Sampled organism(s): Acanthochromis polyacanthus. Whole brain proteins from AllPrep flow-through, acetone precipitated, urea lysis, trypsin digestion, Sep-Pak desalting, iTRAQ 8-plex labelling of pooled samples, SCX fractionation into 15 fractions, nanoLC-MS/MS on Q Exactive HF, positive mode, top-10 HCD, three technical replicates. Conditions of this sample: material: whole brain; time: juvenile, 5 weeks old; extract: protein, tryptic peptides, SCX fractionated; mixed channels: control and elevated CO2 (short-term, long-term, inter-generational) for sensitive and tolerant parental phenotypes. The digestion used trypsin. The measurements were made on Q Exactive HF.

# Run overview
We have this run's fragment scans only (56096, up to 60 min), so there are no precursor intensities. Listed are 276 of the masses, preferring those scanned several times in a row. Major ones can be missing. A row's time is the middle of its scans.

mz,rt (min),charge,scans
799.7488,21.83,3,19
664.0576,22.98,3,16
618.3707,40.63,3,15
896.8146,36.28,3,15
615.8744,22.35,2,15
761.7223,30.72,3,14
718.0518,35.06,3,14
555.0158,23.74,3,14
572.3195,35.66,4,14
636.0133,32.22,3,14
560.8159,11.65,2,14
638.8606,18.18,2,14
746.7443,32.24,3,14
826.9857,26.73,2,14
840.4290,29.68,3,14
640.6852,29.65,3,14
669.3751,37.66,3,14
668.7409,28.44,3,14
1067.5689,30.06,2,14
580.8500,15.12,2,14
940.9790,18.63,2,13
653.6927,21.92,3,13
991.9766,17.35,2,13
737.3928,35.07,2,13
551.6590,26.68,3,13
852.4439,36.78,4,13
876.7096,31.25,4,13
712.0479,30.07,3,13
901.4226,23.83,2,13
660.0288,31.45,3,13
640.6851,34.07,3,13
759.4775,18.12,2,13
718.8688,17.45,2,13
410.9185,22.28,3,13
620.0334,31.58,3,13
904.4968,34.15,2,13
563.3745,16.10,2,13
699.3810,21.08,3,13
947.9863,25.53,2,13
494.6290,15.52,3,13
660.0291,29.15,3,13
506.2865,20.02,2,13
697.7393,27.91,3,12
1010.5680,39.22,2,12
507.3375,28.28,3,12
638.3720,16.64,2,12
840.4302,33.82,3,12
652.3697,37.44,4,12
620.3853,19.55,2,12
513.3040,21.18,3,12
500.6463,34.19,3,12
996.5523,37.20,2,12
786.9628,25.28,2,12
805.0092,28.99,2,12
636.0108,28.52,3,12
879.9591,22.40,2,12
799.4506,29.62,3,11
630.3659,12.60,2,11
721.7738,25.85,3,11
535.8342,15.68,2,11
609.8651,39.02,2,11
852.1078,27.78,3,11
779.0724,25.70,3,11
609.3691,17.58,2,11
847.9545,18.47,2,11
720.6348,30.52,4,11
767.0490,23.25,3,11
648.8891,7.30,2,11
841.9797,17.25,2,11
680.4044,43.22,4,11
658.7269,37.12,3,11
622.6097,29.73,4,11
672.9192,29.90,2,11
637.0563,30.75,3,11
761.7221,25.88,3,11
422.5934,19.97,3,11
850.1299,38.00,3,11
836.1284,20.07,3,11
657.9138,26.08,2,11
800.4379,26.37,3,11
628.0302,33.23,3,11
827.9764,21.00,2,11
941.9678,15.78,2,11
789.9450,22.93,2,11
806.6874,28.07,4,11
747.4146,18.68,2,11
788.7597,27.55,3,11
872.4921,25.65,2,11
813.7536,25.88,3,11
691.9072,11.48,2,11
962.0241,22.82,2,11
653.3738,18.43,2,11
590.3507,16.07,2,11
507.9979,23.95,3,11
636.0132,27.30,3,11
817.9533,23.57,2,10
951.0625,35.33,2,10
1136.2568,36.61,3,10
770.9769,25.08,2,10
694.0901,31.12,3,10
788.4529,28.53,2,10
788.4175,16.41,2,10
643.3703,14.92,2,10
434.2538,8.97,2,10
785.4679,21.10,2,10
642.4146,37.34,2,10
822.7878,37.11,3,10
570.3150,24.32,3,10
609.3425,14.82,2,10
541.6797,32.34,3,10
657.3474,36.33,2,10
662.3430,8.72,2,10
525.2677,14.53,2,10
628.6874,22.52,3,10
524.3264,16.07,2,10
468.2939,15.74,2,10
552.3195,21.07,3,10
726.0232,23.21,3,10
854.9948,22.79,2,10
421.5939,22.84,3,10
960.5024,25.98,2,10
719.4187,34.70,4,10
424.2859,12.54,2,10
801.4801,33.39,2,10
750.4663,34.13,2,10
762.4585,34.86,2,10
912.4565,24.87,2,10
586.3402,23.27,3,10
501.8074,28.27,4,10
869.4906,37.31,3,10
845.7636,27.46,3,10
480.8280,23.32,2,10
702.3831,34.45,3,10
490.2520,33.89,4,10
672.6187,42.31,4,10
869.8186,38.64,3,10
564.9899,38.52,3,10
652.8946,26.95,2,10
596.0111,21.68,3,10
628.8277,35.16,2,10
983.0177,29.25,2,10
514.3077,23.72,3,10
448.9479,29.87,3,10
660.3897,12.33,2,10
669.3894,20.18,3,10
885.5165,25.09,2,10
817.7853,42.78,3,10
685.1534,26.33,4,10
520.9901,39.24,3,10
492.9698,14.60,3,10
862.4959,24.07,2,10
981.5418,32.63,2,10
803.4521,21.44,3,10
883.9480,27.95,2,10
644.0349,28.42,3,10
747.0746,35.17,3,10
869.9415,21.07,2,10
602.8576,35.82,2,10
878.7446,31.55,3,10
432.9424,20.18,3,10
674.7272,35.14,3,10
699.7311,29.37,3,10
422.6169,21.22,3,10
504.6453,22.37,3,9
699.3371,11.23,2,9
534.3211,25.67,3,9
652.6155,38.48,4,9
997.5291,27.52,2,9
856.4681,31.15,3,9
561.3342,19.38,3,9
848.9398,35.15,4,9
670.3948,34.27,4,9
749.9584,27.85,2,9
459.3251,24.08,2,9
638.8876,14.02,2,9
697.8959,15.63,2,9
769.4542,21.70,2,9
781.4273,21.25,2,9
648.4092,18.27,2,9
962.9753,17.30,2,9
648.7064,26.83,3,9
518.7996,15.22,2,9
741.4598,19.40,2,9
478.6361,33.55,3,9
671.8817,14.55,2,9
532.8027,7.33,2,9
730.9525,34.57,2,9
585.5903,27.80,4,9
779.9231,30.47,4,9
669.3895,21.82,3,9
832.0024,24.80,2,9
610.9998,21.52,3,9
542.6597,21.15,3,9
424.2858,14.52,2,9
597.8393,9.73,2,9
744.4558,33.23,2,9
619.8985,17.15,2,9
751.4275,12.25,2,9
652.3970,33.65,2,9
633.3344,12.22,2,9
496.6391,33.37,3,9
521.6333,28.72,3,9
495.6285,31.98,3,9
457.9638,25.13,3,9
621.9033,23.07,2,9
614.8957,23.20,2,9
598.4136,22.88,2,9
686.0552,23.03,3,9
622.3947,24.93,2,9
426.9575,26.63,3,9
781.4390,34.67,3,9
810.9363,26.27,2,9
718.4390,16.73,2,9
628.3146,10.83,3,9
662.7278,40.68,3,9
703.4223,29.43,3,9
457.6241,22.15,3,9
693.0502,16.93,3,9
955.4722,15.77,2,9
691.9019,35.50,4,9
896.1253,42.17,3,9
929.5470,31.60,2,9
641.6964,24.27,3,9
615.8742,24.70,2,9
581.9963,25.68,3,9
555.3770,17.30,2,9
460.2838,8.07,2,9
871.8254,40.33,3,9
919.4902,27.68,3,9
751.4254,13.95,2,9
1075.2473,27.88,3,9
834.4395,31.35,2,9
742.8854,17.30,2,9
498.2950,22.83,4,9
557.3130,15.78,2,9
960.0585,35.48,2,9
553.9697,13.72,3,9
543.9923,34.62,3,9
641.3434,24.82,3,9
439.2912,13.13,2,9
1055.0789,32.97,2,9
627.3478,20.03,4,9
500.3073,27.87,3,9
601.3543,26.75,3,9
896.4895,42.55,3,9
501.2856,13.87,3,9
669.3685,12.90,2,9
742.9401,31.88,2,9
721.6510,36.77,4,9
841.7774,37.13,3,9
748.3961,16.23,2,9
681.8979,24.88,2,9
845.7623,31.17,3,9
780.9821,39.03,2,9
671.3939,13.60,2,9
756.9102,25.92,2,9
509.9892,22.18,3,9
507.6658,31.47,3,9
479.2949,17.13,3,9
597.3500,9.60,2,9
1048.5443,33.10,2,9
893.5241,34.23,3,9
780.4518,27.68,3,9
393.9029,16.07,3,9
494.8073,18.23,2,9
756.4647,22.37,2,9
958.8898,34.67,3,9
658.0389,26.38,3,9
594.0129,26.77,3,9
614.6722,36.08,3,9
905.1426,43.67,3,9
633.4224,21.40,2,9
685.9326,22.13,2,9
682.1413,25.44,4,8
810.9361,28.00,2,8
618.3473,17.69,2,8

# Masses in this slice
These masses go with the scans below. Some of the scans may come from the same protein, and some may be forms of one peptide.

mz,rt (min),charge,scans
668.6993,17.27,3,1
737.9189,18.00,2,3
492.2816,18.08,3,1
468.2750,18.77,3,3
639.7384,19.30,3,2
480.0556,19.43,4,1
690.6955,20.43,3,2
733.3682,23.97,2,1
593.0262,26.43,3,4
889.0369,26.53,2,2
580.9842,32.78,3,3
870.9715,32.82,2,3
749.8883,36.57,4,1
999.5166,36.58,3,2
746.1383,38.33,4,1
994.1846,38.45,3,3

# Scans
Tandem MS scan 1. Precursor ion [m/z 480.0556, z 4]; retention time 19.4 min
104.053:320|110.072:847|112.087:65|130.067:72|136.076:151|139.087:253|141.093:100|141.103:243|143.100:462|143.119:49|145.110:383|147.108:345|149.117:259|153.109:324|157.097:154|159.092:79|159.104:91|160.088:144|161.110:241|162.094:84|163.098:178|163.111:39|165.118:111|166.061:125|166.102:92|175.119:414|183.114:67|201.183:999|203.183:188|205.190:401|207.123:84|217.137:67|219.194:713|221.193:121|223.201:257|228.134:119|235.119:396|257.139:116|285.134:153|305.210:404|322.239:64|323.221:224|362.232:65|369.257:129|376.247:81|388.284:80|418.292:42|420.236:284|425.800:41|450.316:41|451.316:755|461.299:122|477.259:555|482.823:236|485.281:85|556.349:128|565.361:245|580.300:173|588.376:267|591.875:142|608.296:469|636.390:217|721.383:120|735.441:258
Rank 1: (itraq8)-K(itraq8)LNFAVANK(itraq8), 0.90
From: Protein disulfide-isomerase (A0A3Q1H9U4)
Assignments:
mz,ion
305.210,tag ion
369.257,b1 2+
425.800,b2 2+
451.316,y1
482.823,b3 2+
556.349,b4 2+
565.361,y2
591.875,b5 2+
636.390,y3

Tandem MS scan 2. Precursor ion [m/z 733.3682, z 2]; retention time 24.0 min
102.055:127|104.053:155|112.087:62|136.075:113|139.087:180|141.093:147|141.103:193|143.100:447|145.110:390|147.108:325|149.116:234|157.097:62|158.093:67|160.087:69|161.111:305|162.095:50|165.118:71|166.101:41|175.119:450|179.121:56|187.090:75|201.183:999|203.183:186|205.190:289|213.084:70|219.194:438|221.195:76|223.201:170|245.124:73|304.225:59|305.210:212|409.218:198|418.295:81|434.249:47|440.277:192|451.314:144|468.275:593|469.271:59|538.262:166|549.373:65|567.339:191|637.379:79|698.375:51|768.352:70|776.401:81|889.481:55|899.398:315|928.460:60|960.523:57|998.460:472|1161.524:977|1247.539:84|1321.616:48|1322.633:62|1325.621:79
Rank 1: (itraq8)-YVMTEEFSR, 0.99
From: Protein disulfide-isomerase (A0A3Q1H9U4)
Assignments:
mz,ion
102.055,imm. E
104.053,imm. M
112.087,imm. R-NH3
136.075,imm. Y
158.093,y1-NH3
175.119,y1
245.124,y2-NH3
305.210,tag ion
409.218,y3
440.277,a1
468.275,b1
538.262,y4
567.339,b2
698.375,b3
768.352,y6
899.398,y7
928.460,b5
998.460,y8

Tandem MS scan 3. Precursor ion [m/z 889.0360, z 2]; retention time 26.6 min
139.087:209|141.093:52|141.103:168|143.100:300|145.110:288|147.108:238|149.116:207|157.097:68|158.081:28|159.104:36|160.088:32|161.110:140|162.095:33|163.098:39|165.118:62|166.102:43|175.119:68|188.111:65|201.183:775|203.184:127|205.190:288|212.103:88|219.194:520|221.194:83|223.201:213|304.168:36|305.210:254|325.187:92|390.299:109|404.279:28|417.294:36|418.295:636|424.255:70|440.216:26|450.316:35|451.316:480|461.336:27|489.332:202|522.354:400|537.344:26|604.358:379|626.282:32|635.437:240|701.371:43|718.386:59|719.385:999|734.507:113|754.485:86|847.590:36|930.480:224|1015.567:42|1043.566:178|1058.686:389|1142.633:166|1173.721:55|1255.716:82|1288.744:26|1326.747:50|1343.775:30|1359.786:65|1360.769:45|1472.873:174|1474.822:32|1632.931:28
Rank 1: (itraq8)-LADDPNIVIAK(itraq8), 0.99
From: Protein disulfide-isomerase (A0A3Q1H9U4)
Assignments:
mz,ion
212.103,int(PN)
305.210,tag ion
325.187,int(PNI)
390.299,a1
418.295,b1
424.255,int(PNIV)
440.216,int(DPNI)
451.316,y1
461.336,a2
489.332,b2
522.354,y2
604.358,b3
635.437,y3
701.371,b4-H2O
719.385,b4
734.507,y4
847.590,y5
930.480,b6
1015.567,a7
1043.566,b7
1058.686,y7
1142.633,b8
1173.721,y8
1255.716,b9
1288.744,y9
1326.747,b10
1359.786,y10

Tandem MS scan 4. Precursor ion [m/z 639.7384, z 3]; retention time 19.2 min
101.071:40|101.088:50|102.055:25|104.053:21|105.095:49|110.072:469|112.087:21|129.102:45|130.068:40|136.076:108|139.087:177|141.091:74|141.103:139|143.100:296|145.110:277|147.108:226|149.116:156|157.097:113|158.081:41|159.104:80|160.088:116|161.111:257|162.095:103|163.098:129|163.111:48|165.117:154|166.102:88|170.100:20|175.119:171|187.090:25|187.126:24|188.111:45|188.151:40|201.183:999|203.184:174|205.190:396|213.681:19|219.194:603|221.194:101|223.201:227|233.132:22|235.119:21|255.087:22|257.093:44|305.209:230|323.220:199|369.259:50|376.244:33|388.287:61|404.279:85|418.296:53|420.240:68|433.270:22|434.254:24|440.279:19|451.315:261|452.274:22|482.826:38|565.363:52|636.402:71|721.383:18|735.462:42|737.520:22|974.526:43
The same neutral mass as scan 1, at another charge and at about the same time. Shared peaks include scan 1's b1 2+, b3 2+, y1, y2 and y3.
Rank 1: (itraq8)-K(itraq8)LNFAVANK(itraq8), 0.90
From: Protein disulfide-isomerase (A0A3Q1H9U4)
Assignments:
mz,ion
369.259,b1 2+
451.315,y1
482.826,b3 2+
565.363,y2
636.402,y3
735.462,y4
737.520,b1

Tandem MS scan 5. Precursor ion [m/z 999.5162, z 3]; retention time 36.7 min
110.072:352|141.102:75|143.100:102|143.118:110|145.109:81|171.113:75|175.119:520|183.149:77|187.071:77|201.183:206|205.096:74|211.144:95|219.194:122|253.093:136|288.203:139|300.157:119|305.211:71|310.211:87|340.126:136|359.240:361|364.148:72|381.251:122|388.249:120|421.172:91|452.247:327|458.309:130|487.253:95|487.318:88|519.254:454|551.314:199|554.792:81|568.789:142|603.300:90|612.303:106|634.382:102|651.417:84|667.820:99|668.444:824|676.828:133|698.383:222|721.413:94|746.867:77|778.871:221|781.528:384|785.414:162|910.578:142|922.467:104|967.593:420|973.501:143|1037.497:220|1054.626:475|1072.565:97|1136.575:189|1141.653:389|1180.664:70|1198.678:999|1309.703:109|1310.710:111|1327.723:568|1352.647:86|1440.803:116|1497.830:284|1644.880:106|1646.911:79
Rank 1: (itraq8)-M(ox)VFSHDVSEFGLEGSSGELPLVAIR, 0.99
From: Protein disulfide-isomerase (A0A3Q1H9U4)
Assignments:
mz,ion
110.072,imm. H
143.118,int(GL-CO)
171.113,int(GL)
175.119,y1
183.149,int(LP-CO)
187.071,int(EG)
205.096,int(FG)
211.144,int(LP)
253.093,int(HD)
288.203,y2
300.157,int(GLE)
305.211,tag ion
310.211,int(PLV)
340.126,int(SHD)
359.240,y3
364.148,int(SEF)
381.251,int(PLVA)
421.172,int(SEFG)
452.247,b1
458.309,y4
487.318,b2-CH4SO
519.254,b6 2+
551.314,b2
568.789,b7 2+
603.300,b8-H2O 2+
612.303,b8 2+
634.382,b3-CH4SO
651.417,y6-NH3
667.820,b9-H2O 2+
668.444,y6
676.828,b9 2+
698.383,b3
721.413,b4-CH4SO
778.871,b11 2+
781.528,y7
785.414,b4
910.578,y8
922.467,b5
967.593,y9
973.501,b6-CH4SO
1037.497,b6
1054.626,y10
1072.565,b7-CH4SO
1136.575,b7
1141.653,y11
1180.664,y12-H2O
1198.678,y12
1309.703,y13-H2O
1310.710,y13-NH3
1327.723,y13
1352.647,b9
1440.803,y14
1497.830,y15
1644.880,y16

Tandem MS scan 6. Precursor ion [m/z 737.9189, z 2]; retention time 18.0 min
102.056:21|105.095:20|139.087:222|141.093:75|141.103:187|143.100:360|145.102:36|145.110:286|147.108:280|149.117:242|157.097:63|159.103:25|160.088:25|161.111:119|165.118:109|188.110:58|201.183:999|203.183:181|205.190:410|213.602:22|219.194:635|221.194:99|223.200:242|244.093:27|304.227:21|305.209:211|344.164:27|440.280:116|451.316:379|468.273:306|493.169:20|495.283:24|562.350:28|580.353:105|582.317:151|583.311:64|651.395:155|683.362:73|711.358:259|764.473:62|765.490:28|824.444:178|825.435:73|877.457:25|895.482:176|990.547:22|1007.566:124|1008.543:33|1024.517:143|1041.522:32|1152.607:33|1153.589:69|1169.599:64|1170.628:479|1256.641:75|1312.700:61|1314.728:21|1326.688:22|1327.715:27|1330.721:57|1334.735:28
Rank 1: (itraq8)-YNELAEK(itraq8), 0.99
From: Protein disulfide-isomerase (A0A3Q1H9U4)
Assignments:
mz,ion
102.056,imm. E
305.209,tag ion
440.280,a1
451.316,y1
468.273,b1
495.283,y6-H2O 2+
562.350,y2-H2O
580.353,y2
582.317,b2
651.395,y3
683.362,a3
711.358,b3
764.473,y4
824.444,b4
877.457,b5-H2O
895.482,b5
990.547,y6-NH3
1007.566,y6
1024.517,b6

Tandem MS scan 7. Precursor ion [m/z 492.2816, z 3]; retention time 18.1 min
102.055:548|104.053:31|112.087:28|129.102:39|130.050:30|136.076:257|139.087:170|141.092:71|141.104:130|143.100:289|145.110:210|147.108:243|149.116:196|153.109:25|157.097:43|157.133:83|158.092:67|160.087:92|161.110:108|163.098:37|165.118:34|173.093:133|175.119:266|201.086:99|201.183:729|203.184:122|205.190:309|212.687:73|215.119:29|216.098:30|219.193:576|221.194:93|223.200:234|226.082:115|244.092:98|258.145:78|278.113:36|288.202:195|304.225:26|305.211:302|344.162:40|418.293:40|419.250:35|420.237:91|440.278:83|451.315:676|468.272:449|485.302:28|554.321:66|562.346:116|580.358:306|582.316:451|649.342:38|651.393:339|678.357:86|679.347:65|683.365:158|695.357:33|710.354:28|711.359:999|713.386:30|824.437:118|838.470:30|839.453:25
The same neutral mass as scan 6, at another charge and at about the same time. The peaks in common include scan 6's b1, b2, b3, b4, y1, y2 and y3.
Rank 1: (itraq8)-YNELAEK(itraq8), 0.99
From: Protein disulfide-isomerase (A0A3Q1H9U4)
Assignments:
mz,ion
102.055,imm. E
136.076,imm. Y
305.211,tag ion
440.278,a1
451.315,y1
468.272,b1
554.321,a2
562.346,y2-H2O
580.358,y2
582.316,b2
651.393,y3
683.365,a3
711.359,b3
824.437,b4

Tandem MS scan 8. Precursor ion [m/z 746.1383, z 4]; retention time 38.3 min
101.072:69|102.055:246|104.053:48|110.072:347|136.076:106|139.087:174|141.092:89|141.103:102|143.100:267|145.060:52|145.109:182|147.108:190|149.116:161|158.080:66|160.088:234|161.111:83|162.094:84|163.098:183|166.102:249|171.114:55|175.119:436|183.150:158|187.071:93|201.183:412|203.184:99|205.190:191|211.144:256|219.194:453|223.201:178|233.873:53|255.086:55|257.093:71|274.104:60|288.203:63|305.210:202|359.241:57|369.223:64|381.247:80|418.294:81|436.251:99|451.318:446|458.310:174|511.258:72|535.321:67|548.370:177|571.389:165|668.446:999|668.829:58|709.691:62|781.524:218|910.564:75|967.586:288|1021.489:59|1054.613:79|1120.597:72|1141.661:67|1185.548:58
Rank 1: (itraq8)-MVFSHDVSEFGLEGSSGELPLVAIR as its M+1 isotope, 0.99
From: Protein disulfide-isomerase (A0A3Q1H9U4)
Assignments:
mz,ion
102.055,imm. E
104.053,imm. M
110.072,imm. H
175.119,y1
274.104,int(EGS)
288.203,y2
305.210,tag ion
359.241,y3
381.247,int(PLVA)
436.251,b1
458.310,y4
511.258,b6 2+
535.321,b2
571.389,y5
668.446,y6
668.829,b9 2+
781.524,y7
910.564,y8
967.586,y9
1021.489,b6
1054.613,y10
1120.597,b7
1141.661,y11

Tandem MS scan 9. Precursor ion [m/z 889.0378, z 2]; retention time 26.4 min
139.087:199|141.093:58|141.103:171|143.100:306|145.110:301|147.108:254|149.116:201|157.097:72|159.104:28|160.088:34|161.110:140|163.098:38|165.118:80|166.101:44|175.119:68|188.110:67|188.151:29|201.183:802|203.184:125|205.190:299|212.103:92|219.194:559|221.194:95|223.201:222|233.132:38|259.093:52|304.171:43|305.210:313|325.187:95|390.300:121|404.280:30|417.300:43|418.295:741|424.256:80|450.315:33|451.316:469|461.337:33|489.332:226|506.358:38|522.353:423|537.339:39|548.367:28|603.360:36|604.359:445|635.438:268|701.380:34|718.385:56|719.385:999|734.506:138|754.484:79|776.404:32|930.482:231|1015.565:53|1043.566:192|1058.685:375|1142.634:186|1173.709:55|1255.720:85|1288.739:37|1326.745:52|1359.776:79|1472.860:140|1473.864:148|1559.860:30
Same precursor as scan 3 and at about the same time. Recurring here: that scan's y1, y2, y3, y4, y7, y8, y9 and y10.
Rank 1: (itraq8)-LADDPNIVIAK(itraq8), 0.99
From: Protein disulfide-isomerase (A0A3Q1H9U4)
Assignments:
mz,ion
212.103,int(PN)
305.210,tag ion
325.187,int(PNI)
390.300,a1
418.295,b1
424.256,int(PNIV)
451.316,y1
461.337,a2
489.332,b2
522.353,y2
537.339,int(PNIVI)
604.359,b3
635.438,y3
701.380,b4-H2O
719.385,b4
734.506,y4
930.482,b6
1015.565,a7
1043.566,b7
1058.685,y7
1142.634,b8
1173.709,y8
1255.720,b9
1288.739,y9
1326.745,b10
1359.776,y10

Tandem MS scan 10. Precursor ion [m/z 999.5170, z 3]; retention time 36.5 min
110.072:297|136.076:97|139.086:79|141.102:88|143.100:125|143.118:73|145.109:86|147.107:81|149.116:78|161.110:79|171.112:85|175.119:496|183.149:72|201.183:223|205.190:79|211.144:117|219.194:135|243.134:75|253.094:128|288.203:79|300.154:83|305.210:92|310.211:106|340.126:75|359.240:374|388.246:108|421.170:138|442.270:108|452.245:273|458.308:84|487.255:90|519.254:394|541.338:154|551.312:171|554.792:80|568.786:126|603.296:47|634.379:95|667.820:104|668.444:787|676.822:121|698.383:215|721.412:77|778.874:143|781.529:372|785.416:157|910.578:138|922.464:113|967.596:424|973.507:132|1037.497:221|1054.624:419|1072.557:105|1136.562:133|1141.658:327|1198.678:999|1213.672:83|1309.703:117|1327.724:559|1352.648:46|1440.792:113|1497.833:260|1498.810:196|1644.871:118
The same precursor as scan 5 and at about the same time. Recurring here: that scan's y9, y10, y11, y12, y13, y14, y15 and y16.
Rank 1: (itraq8)-M(ox)VFSHDVSEFGLEGSSGELPLVAIR, 0.99
From: Protein disulfide-isomerase (A0A3Q1H9U4)
Assignments:
mz,ion
110.072,imm. H
143.118,int(GL-CO)
171.112,int(GL)
175.119,y1
183.149,int(LP-CO)
211.144,int(LP)
243.134,int(LE)
253.094,int(HD)
288.203,y2
300.154,int(GLE)
305.210,tag ion
310.211,int(PLV)
340.126,int(SHD)
359.240,y3
421.170,int(SEFG)
452.245,b1
458.308,y4
519.254,b6 2+
551.312,b2
568.786,b7 2+
603.296,b8-H2O 2+
667.820,b9-H2O 2+
668.444,y6
676.822,b9 2+
698.383,b3
778.874,b11 2+
781.529,y7
785.416,b4
910.578,y8
922.464,b5
967.596,y9
973.507,b6-CH4SO
1037.497,b6
1054.624,y10
1136.562,b7
1141.658,y11
1198.678,y12
1309.703,y13-H2O
1327.724,y13
1352.648,b9
1440.792,y14
1497.833,y15
1644.871,y16

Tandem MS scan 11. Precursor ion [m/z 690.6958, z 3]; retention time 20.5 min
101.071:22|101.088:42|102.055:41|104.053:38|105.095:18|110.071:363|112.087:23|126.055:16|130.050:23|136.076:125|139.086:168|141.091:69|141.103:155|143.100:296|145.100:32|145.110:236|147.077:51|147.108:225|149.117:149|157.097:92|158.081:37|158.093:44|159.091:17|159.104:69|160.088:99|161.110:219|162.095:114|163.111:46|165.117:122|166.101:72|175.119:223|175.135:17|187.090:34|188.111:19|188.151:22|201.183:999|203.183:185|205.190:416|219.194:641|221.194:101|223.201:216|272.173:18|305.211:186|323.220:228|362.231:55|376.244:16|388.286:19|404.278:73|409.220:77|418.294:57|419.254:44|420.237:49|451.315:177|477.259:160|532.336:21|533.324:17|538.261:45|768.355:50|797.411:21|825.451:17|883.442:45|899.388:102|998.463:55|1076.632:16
Against scan 2, this peptide measures about 604.34 Da heavier. Shared peaks include that scan's y1, y3, y4, y6, y7 and y8.
Rank 1: (itraq8)-GDK(itraq8)YVMTEEFSR, 0.90
From: Protein disulfide-isomerase (A0A3Q1H9U4)
Assignments:
mz,ion
102.055,imm. E
104.053,imm. M
112.087,imm. R-NH3
136.076,imm. Y
158.093,y1-NH3
175.119,y1
305.211,tag ion
362.231,b1
409.220,y3
477.259,b2
538.261,y4
768.355,y6
797.411,y10 2+
899.388,y7
998.463,y8

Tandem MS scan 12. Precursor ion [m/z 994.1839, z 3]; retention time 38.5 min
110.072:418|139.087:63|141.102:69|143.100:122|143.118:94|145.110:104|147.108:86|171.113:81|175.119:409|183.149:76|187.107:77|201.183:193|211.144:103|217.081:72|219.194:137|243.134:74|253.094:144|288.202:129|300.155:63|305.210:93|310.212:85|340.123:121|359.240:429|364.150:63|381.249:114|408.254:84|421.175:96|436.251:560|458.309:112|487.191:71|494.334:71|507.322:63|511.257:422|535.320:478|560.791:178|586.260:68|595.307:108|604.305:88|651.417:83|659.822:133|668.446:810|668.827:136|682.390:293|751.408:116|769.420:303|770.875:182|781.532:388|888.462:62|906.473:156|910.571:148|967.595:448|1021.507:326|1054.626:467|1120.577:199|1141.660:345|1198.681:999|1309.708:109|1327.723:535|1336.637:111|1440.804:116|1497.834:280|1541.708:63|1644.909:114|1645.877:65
Against scan 5, the neutral mass is about 16.00 Da lighter. Recurring here: that scan's y9, y10, y11, y12, y13, y14, y15 and y16. Moved by the same mass: scan 5's b1 to 436.251, b2 to 535.320, b3 to 682.390, b4 to 769.420, b5 to 906.473.
Rank 1: (itraq8)-MVFSHDVSEFGLEGSSGELPLVAIR, 0.99
From: Protein disulfide-isomerase (A0A3Q1H9U4)
Assignments:
mz,ion
110.072,imm. H
143.118,int(GL-CO)
171.113,int(GL)
175.119,y1
183.149,int(LP-CO)
187.107,int(VS)
211.144,int(LP)
217.081,int(SE)
243.134,int(LE)
253.094,int(HD)
288.202,y2
300.155,int(GLE)
305.210,tag ion
310.212,int(PLV)
340.123,int(SHD)
359.240,y3
364.150,int(SEF)
381.249,int(PLVA)
408.254,a1
436.251,b1
458.309,y4
487.191,int(FSHD)
494.334,int(PLVAI)
507.322,a2
511.257,b6 2+
535.320,b2
560.791,b7 2+
595.307,b8-H2O 2+
604.305,b8 2+
651.417,y6-NH3
659.822,b9-H2O 2+
668.446,y6
668.827,b9 2+
682.390,b3
751.408,b4-H2O
769.420,b4
770.875,b11 2+
781.532,y7
888.462,b5-H2O
906.473,b5
910.571,y8
967.595,y9
1021.507,b6
1054.626,y10
1120.577,b7
1141.660,y11
1198.681,y12
1309.708,y13-H2O
1327.723,y13
1336.637,b9
1440.804,y14
1497.834,y15
1644.909,y16

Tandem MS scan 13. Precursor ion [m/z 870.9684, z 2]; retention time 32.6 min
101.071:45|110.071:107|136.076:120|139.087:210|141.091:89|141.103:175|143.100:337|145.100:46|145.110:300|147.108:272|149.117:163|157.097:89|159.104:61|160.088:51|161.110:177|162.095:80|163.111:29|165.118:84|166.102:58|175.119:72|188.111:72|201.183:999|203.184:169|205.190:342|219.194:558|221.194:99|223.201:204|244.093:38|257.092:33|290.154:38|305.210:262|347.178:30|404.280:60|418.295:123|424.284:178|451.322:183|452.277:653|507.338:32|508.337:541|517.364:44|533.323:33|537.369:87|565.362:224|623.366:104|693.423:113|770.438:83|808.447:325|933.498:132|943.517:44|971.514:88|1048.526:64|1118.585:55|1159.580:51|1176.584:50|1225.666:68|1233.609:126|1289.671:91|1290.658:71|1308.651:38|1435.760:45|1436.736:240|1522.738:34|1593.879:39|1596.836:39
Rank 1: (itraq8)-FLQDYFDGK(itraq8), 0.90
From: Protein disulfide-isomerase (A0A3Q1H9U4)
Assignments:
mz,ion
101.071,imm. Q
136.076,imm. Y
305.210,tag ion
424.284,a1
451.322,y1
452.277,b1
508.337,y2
537.369,a2
565.362,b2
623.366,y3
693.423,b3
770.438,y4
808.447,b4
933.498,y5
943.517,a5
971.514,b5
1048.526,y6
1118.585,b6
1176.584,y7
1233.609,b7
1289.671,y8

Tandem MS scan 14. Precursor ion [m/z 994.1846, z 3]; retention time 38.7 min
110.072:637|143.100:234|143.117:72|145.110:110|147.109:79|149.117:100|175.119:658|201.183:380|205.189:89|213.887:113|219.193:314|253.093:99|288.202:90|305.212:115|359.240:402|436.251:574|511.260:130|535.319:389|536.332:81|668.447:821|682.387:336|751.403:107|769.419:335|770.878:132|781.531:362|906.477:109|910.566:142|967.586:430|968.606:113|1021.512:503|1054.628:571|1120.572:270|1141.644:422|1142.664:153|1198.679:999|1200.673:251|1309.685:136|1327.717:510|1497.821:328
The same precursor as scan 12 and at about the same time. Recurring here: scan 12's y7, y8, y9, y10, y11, y12, y13 and y15.
Rank 1: (itraq8)-MVFSHDVSEFGLEGSSGELPLVAIR, 0.99
From: Protein disulfide-isomerase (A0A3Q1H9U4)
Assignments:
mz,ion
110.072,imm. H
175.119,y1
253.093,int(HD)
288.202,y2
305.212,tag ion
359.240,y3
436.251,b1
511.260,b6 2+
535.319,b2
668.447,y6
682.387,b3
751.403,b4-H2O
769.419,b4
770.878,b11 2+
781.531,y7
906.477,b5
910.566,y8
967.586,y9
1021.512,b6
1054.628,y10
1120.572,b7
1141.644,y11
1198.679,y12
1309.685,y13-H2O
1327.717,y13
1497.821,y15

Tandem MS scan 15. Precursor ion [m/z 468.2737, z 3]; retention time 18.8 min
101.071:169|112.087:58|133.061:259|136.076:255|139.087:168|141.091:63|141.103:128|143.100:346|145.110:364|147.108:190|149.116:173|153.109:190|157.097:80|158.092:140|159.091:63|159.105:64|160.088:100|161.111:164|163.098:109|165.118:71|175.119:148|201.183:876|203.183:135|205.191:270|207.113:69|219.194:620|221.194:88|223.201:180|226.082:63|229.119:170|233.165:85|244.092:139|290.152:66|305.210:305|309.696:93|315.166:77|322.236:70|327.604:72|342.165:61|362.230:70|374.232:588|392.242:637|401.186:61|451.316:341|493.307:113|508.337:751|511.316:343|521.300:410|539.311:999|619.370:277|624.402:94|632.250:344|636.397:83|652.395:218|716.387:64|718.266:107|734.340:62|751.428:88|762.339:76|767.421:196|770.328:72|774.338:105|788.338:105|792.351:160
Rank 1: (itraq8)-SFLDQGK(itraq8), 0.99
From: Protein disulfide-isomerase (A0A3Q1H9U4)
Assignments:
mz,ion
101.071,imm. Q
305.210,tag ion
392.242,b1
451.316,y1
508.337,y2
511.316,a2
521.300,b2-H2O
539.311,b2
619.370,y3-NH3
624.402,a3
636.397,y3
652.395,b3
751.428,y4
767.421,b4

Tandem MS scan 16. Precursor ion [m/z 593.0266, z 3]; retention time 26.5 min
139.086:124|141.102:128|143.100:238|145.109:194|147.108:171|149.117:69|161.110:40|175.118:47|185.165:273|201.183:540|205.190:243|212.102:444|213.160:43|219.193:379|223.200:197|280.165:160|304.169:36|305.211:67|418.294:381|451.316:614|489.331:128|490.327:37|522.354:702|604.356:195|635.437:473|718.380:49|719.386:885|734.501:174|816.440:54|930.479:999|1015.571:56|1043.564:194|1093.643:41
The same neutral mass as scan 3, in a different charge state and at about the same time. The peaks in common include that scan's b3, b4, b6, b7, y1, y2, y3 and y4.
Rank 1: (itraq8)-LADDPNIVIAK(itraq8), 0.99
From: Protein disulfide-isomerase (A0A3Q1H9U4)
Assignments:
mz,ion
185.165,int(IV-CO)
212.102,int(PN)
213.160,int(IV)
305.211,tag ion
418.294,b1
451.316,y1
489.331,b2
522.354,y2
604.356,b3
635.437,y3
719.386,b4
734.501,y4
816.440,b5
930.479,b6
1015.571,a7
1043.564,b7

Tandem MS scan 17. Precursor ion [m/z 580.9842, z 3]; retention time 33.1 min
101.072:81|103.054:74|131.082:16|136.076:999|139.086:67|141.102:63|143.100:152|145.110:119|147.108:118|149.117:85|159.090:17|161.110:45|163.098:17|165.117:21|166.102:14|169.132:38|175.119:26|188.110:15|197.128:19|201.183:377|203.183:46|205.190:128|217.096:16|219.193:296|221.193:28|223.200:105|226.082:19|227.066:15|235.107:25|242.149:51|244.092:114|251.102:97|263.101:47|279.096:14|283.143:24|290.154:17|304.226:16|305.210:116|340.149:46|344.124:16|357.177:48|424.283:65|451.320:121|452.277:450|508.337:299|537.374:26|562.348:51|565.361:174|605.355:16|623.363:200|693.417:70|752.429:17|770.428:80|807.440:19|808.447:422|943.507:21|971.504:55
Same neutral mass as scan 13, at another charge and at about the same time. The peaks in common include that scan's b2, b3, b4, b5, y1, y2, y3 and y4.
Rank 1: (itraq8)-FLQDYFDGK(itraq8), 0.99
From: Protein disulfide-isomerase (A0A3Q1H9U4)
Assignments:
mz,ion
101.072,imm. Q
136.076,imm. Y
235.107,int(FD-CO)
242.149,int(LQ)
244.092,int(QD)
251.102,int(DY-CO)
263.101,int(FD)
279.096,int(DY)
305.210,tag ion
357.177,int(LQD)
424.283,a1
451.320,y1
452.277,b1
508.337,y2
537.374,a2
565.361,b2
605.355,y3-H2O
623.363,y3
693.417,b3
752.429,y4-H2O
770.428,y4
808.447,b4
943.507,a5
971.504,b5

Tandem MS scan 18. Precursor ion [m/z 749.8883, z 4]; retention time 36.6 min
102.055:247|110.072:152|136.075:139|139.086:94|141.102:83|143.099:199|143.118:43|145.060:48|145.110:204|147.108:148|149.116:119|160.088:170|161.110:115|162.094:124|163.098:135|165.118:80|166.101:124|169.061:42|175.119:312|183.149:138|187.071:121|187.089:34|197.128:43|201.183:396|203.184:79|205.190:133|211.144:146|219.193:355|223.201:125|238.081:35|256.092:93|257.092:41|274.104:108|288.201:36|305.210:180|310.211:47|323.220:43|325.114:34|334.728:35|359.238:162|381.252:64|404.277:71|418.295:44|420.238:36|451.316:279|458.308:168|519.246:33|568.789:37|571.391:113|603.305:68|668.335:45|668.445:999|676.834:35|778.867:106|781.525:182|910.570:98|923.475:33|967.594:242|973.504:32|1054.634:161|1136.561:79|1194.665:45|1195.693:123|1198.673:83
Same neutral mass as scan 5, at another charge and at about the same time. The peaks in common include scan 5's y3, y4, y6, y7, y8, y9, y10 and y12.
Rank 1: (itraq8)-M(ox)VFSHDVSEFGLEGSSGELPLVAIR, 0.99
From: Protein disulfide-isomerase (A0A3Q1H9U4)
Assignments:
mz,ion
102.055,imm. E
110.072,imm. H
175.119,y1
256.092,int(EGS-H2O)
274.104,int(EGS)
288.201,y2
305.210,tag ion
310.211,int(PLV)
334.728,y6 2+
359.238,y3
458.308,y4
519.246,b6 2+
568.789,b7 2+
571.391,y5
603.305,b8-H2O 2+
668.445,y6
676.834,b9 2+
778.867,b11 2+
781.525,y7
910.570,y8
967.594,y9
973.504,b6-CH4SO
1054.634,y10
1136.561,b7
1198.673,y12

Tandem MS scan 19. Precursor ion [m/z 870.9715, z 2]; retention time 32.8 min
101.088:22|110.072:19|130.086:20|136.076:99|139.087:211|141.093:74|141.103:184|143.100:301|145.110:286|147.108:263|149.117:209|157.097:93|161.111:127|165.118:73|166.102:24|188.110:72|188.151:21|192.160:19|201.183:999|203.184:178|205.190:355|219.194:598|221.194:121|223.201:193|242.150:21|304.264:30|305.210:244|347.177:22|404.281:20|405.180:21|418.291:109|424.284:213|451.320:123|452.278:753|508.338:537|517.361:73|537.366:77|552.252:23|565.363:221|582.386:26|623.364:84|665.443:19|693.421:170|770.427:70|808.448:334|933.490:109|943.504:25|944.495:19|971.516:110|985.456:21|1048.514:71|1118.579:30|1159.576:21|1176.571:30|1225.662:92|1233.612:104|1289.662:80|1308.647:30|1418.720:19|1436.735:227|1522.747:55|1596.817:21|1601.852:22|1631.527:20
Same neutral mass as scan 17, in a different charge state and at about the same time. The peaks in common include that scan's b2, b3, b4, b5, y1, y2, y3 and y4.
Rank 1: (itraq8)-FLQDYFDGK(itraq8), 0.99
From: Protein disulfide-isomerase (A0A3Q1H9U4)
Assignments:
mz,ion
136.076,imm. Y
305.210,tag ion
424.284,a1
451.320,y1
452.278,b1
508.338,y2
537.366,a2
565.363,b2
623.364,y3
693.421,b3
770.427,y4
808.448,b4
933.490,y5
971.516,b5
1048.514,y6
1118.579,b6
1176.571,y7
1233.612,b7
1289.662,y8

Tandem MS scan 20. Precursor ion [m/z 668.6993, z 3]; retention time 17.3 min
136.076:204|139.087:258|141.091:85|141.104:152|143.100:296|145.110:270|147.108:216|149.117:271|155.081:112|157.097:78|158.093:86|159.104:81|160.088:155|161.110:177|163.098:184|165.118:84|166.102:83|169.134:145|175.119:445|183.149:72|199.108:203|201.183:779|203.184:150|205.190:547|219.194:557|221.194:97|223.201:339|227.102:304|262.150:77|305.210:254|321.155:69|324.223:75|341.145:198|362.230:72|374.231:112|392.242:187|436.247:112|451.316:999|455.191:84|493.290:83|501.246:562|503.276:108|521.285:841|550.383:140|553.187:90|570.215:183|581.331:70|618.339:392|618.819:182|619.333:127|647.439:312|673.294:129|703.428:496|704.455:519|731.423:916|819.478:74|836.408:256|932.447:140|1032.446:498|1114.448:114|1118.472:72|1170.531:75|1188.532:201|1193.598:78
Rank 1: (itraq8)-SEPIPENNDGPVK(itraq8), 0.99
From: Protein disulfide-isomerase (A0A3Q1H9U4)
Assignments:
mz,ion
305.210,tag ion
324.223,y3 2+
341.145,int(PEN)
392.242,b1
451.316,y1
493.290,a2
503.276,b2-H2O
521.285,b2
550.383,y2
570.215,int(PENND)
618.339,b3
647.439,y3
703.428,a4
704.455,y4
731.423,b4
819.478,y5

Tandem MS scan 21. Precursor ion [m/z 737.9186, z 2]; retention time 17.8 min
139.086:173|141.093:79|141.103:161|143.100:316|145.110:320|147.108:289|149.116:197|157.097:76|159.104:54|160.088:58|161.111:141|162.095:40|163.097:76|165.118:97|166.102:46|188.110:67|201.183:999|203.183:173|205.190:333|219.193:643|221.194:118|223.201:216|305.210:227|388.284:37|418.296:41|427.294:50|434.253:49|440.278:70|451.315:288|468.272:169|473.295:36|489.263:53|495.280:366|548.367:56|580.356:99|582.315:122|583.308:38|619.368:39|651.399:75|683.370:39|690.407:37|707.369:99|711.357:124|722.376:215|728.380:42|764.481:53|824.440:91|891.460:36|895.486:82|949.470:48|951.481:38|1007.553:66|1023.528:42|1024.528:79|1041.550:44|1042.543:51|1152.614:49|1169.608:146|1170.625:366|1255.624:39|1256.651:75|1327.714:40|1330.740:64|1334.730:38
Same neutral mass as scan 7, at another charge and at about the same time. Recurring here: that scan's b1, b2, b3, b4, y1, y2 and y3.
Rank 1: (itraq8)-YNELAEK(itraq8), 0.99
From: Protein disulfide-isomerase (A0A3Q1H9U4)
Assignments:
mz,ion
305.210,tag ion
440.278,a1
451.315,y1
468.272,b1
495.280,y6-H2O 2+
580.356,y2
582.315,b2
651.399,y3
683.370,a3
711.357,b3
764.481,y4
824.440,b4
895.486,b5
1007.553,y6
1024.528,b6

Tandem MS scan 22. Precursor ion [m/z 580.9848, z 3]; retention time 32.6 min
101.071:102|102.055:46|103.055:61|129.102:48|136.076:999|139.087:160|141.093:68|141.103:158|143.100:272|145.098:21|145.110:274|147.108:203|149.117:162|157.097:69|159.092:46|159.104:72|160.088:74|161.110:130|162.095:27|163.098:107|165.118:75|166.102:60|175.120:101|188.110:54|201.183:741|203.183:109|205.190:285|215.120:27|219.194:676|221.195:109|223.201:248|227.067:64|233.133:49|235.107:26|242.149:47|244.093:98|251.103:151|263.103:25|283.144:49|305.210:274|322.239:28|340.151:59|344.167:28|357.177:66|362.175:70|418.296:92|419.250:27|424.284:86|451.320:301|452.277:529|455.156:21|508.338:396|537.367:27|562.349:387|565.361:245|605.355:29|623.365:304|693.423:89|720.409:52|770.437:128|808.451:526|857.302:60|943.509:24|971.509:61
The same precursor as scan 17 and at about the same time. Shared peaks include that scan's b2, b3, b4, b5, y1, y2, y3 and y4.
Rank 1: (itraq8)-FLQDYFDGK(itraq8), 0.99
From: Protein disulfide-isomerase (A0A3Q1H9U4)
Assignments:
mz,ion
101.071,imm. Q
136.076,imm. Y
305.210,tag ion
357.177,int(LQD)
424.284,a1
451.320,y1
452.277,b1
508.338,y2
537.367,a2
565.361,b2
605.355,y3-H2O
623.365,y3
693.423,b3
770.437,y4
808.451,b4
971.509,b5

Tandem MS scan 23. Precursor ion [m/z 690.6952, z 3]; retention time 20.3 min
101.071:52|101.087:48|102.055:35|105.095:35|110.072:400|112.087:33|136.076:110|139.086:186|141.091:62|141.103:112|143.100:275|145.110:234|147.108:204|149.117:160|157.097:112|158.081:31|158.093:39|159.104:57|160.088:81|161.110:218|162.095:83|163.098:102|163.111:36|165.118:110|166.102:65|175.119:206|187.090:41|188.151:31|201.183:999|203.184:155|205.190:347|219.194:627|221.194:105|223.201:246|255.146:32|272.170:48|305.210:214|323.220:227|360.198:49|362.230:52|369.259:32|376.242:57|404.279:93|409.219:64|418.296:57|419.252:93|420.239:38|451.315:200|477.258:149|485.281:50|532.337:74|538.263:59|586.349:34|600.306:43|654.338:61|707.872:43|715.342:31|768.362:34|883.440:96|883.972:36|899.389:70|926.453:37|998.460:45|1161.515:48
Same precursor as scan 11 and at about the same time. Recurring here: that scan's b1, b2, y1, y3, y4, y6, y7 and y8.
Rank 1: (itraq8)-GDK(itraq8)YVMTEEFSR, 0.90
From: Protein disulfide-isomerase (A0A3Q1H9U4)
Assignments:
mz,ion
102.055,imm. E
112.087,imm. R-NH3
136.076,imm. Y
158.093,y1-NH3
175.119,y1
305.210,tag ion
362.230,b1
409.219,y3
477.258,b2
538.263,y4
586.349,b5 2+
768.362,y6
899.389,y7
998.460,y8
1161.515,y9

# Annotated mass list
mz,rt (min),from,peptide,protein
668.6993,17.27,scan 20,(itraq8)-SEPIPENNDGPVK(itraq8),Protein disulfide-isomerase (A0A3Q1H9U4)
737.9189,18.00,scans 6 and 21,(itraq8)-YNELAEK(itraq8),Protein disulfide-isomerase (A0A3Q1H9U4)
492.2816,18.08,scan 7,(itraq8)-YNELAEK(itraq8),Protein disulfide-isomerase (A0A3Q1H9U4)
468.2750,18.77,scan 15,(itraq8)-SFLDQGK(itraq8),Protein disulfide-isomerase (A0A3Q1H9U4)
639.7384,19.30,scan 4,(itraq8)-K(itraq8)LNFAVANK(itraq8),Protein disulfide-isomerase (A0A3Q1H9U4)
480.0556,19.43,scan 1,(itraq8)-K(itraq8)LNFAVANK(itraq8),Protein disulfide-isomerase (A0A3Q1H9U4)
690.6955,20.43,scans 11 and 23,(itraq8)-GDK(itraq8)YVMTEEFSR,Protein disulfide-isomerase (A0A3Q1H9U4)
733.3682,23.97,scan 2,(itraq8)-YVMTEEFSR,Protein disulfide-isomerase (A0A3Q1H9U4)
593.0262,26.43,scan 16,(itraq8)-LADDPNIVIAK(itraq8),Protein disulfide-isomerase (A0A3Q1H9U4)
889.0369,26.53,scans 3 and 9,(itraq8)-LADDPNIVIAK(itraq8),Protein disulfide-isomerase (A0A3Q1H9U4)
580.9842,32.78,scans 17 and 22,(itraq8)-FLQDYFDGK(itraq8),Protein disulfide-isomerase (A0A3Q1H9U4)
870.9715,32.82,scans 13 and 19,(itraq8)-FLQDYFDGK(itraq8),Protein disulfide-isomerase (A0A3Q1H9U4)
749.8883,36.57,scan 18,(itraq8)-M(ox)VFSHDVSEFGLEGSSGELPLVAIR,Protein disulfide-isomerase (A0A3Q1H9U4)
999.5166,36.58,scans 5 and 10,(itraq8)-M(ox)VFSHDVSEFGLEGSSGELPLVAIR,Protein disulfide-isomerase (A0A3Q1H9U4)
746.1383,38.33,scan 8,(itraq8)-MVFSHDVSEFGLEGSSGELPLVAIR as its M+1 isotope,Protein disulfide-isomerase (A0A3Q1H9U4)
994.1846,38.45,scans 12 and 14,(itraq8)-MVFSHDVSEFGLEGSSGELPLVAIR,Protein disulfide-isomerase (A0A3Q1H9U4)

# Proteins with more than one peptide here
- Scans 1, 2, 3, 4, 5, 6, 7, 8, 9, 10, 11, 12, 13, 14, 15, 16, 17, 18, 19, 20, 21, 22 and 23: 9 peptides of Protein disulfide-isomerase (A0A3Q1H9U4). These scans cover residues 270-310, 314-325, 333-341, 348-360 and 397-414 of its 488 residues.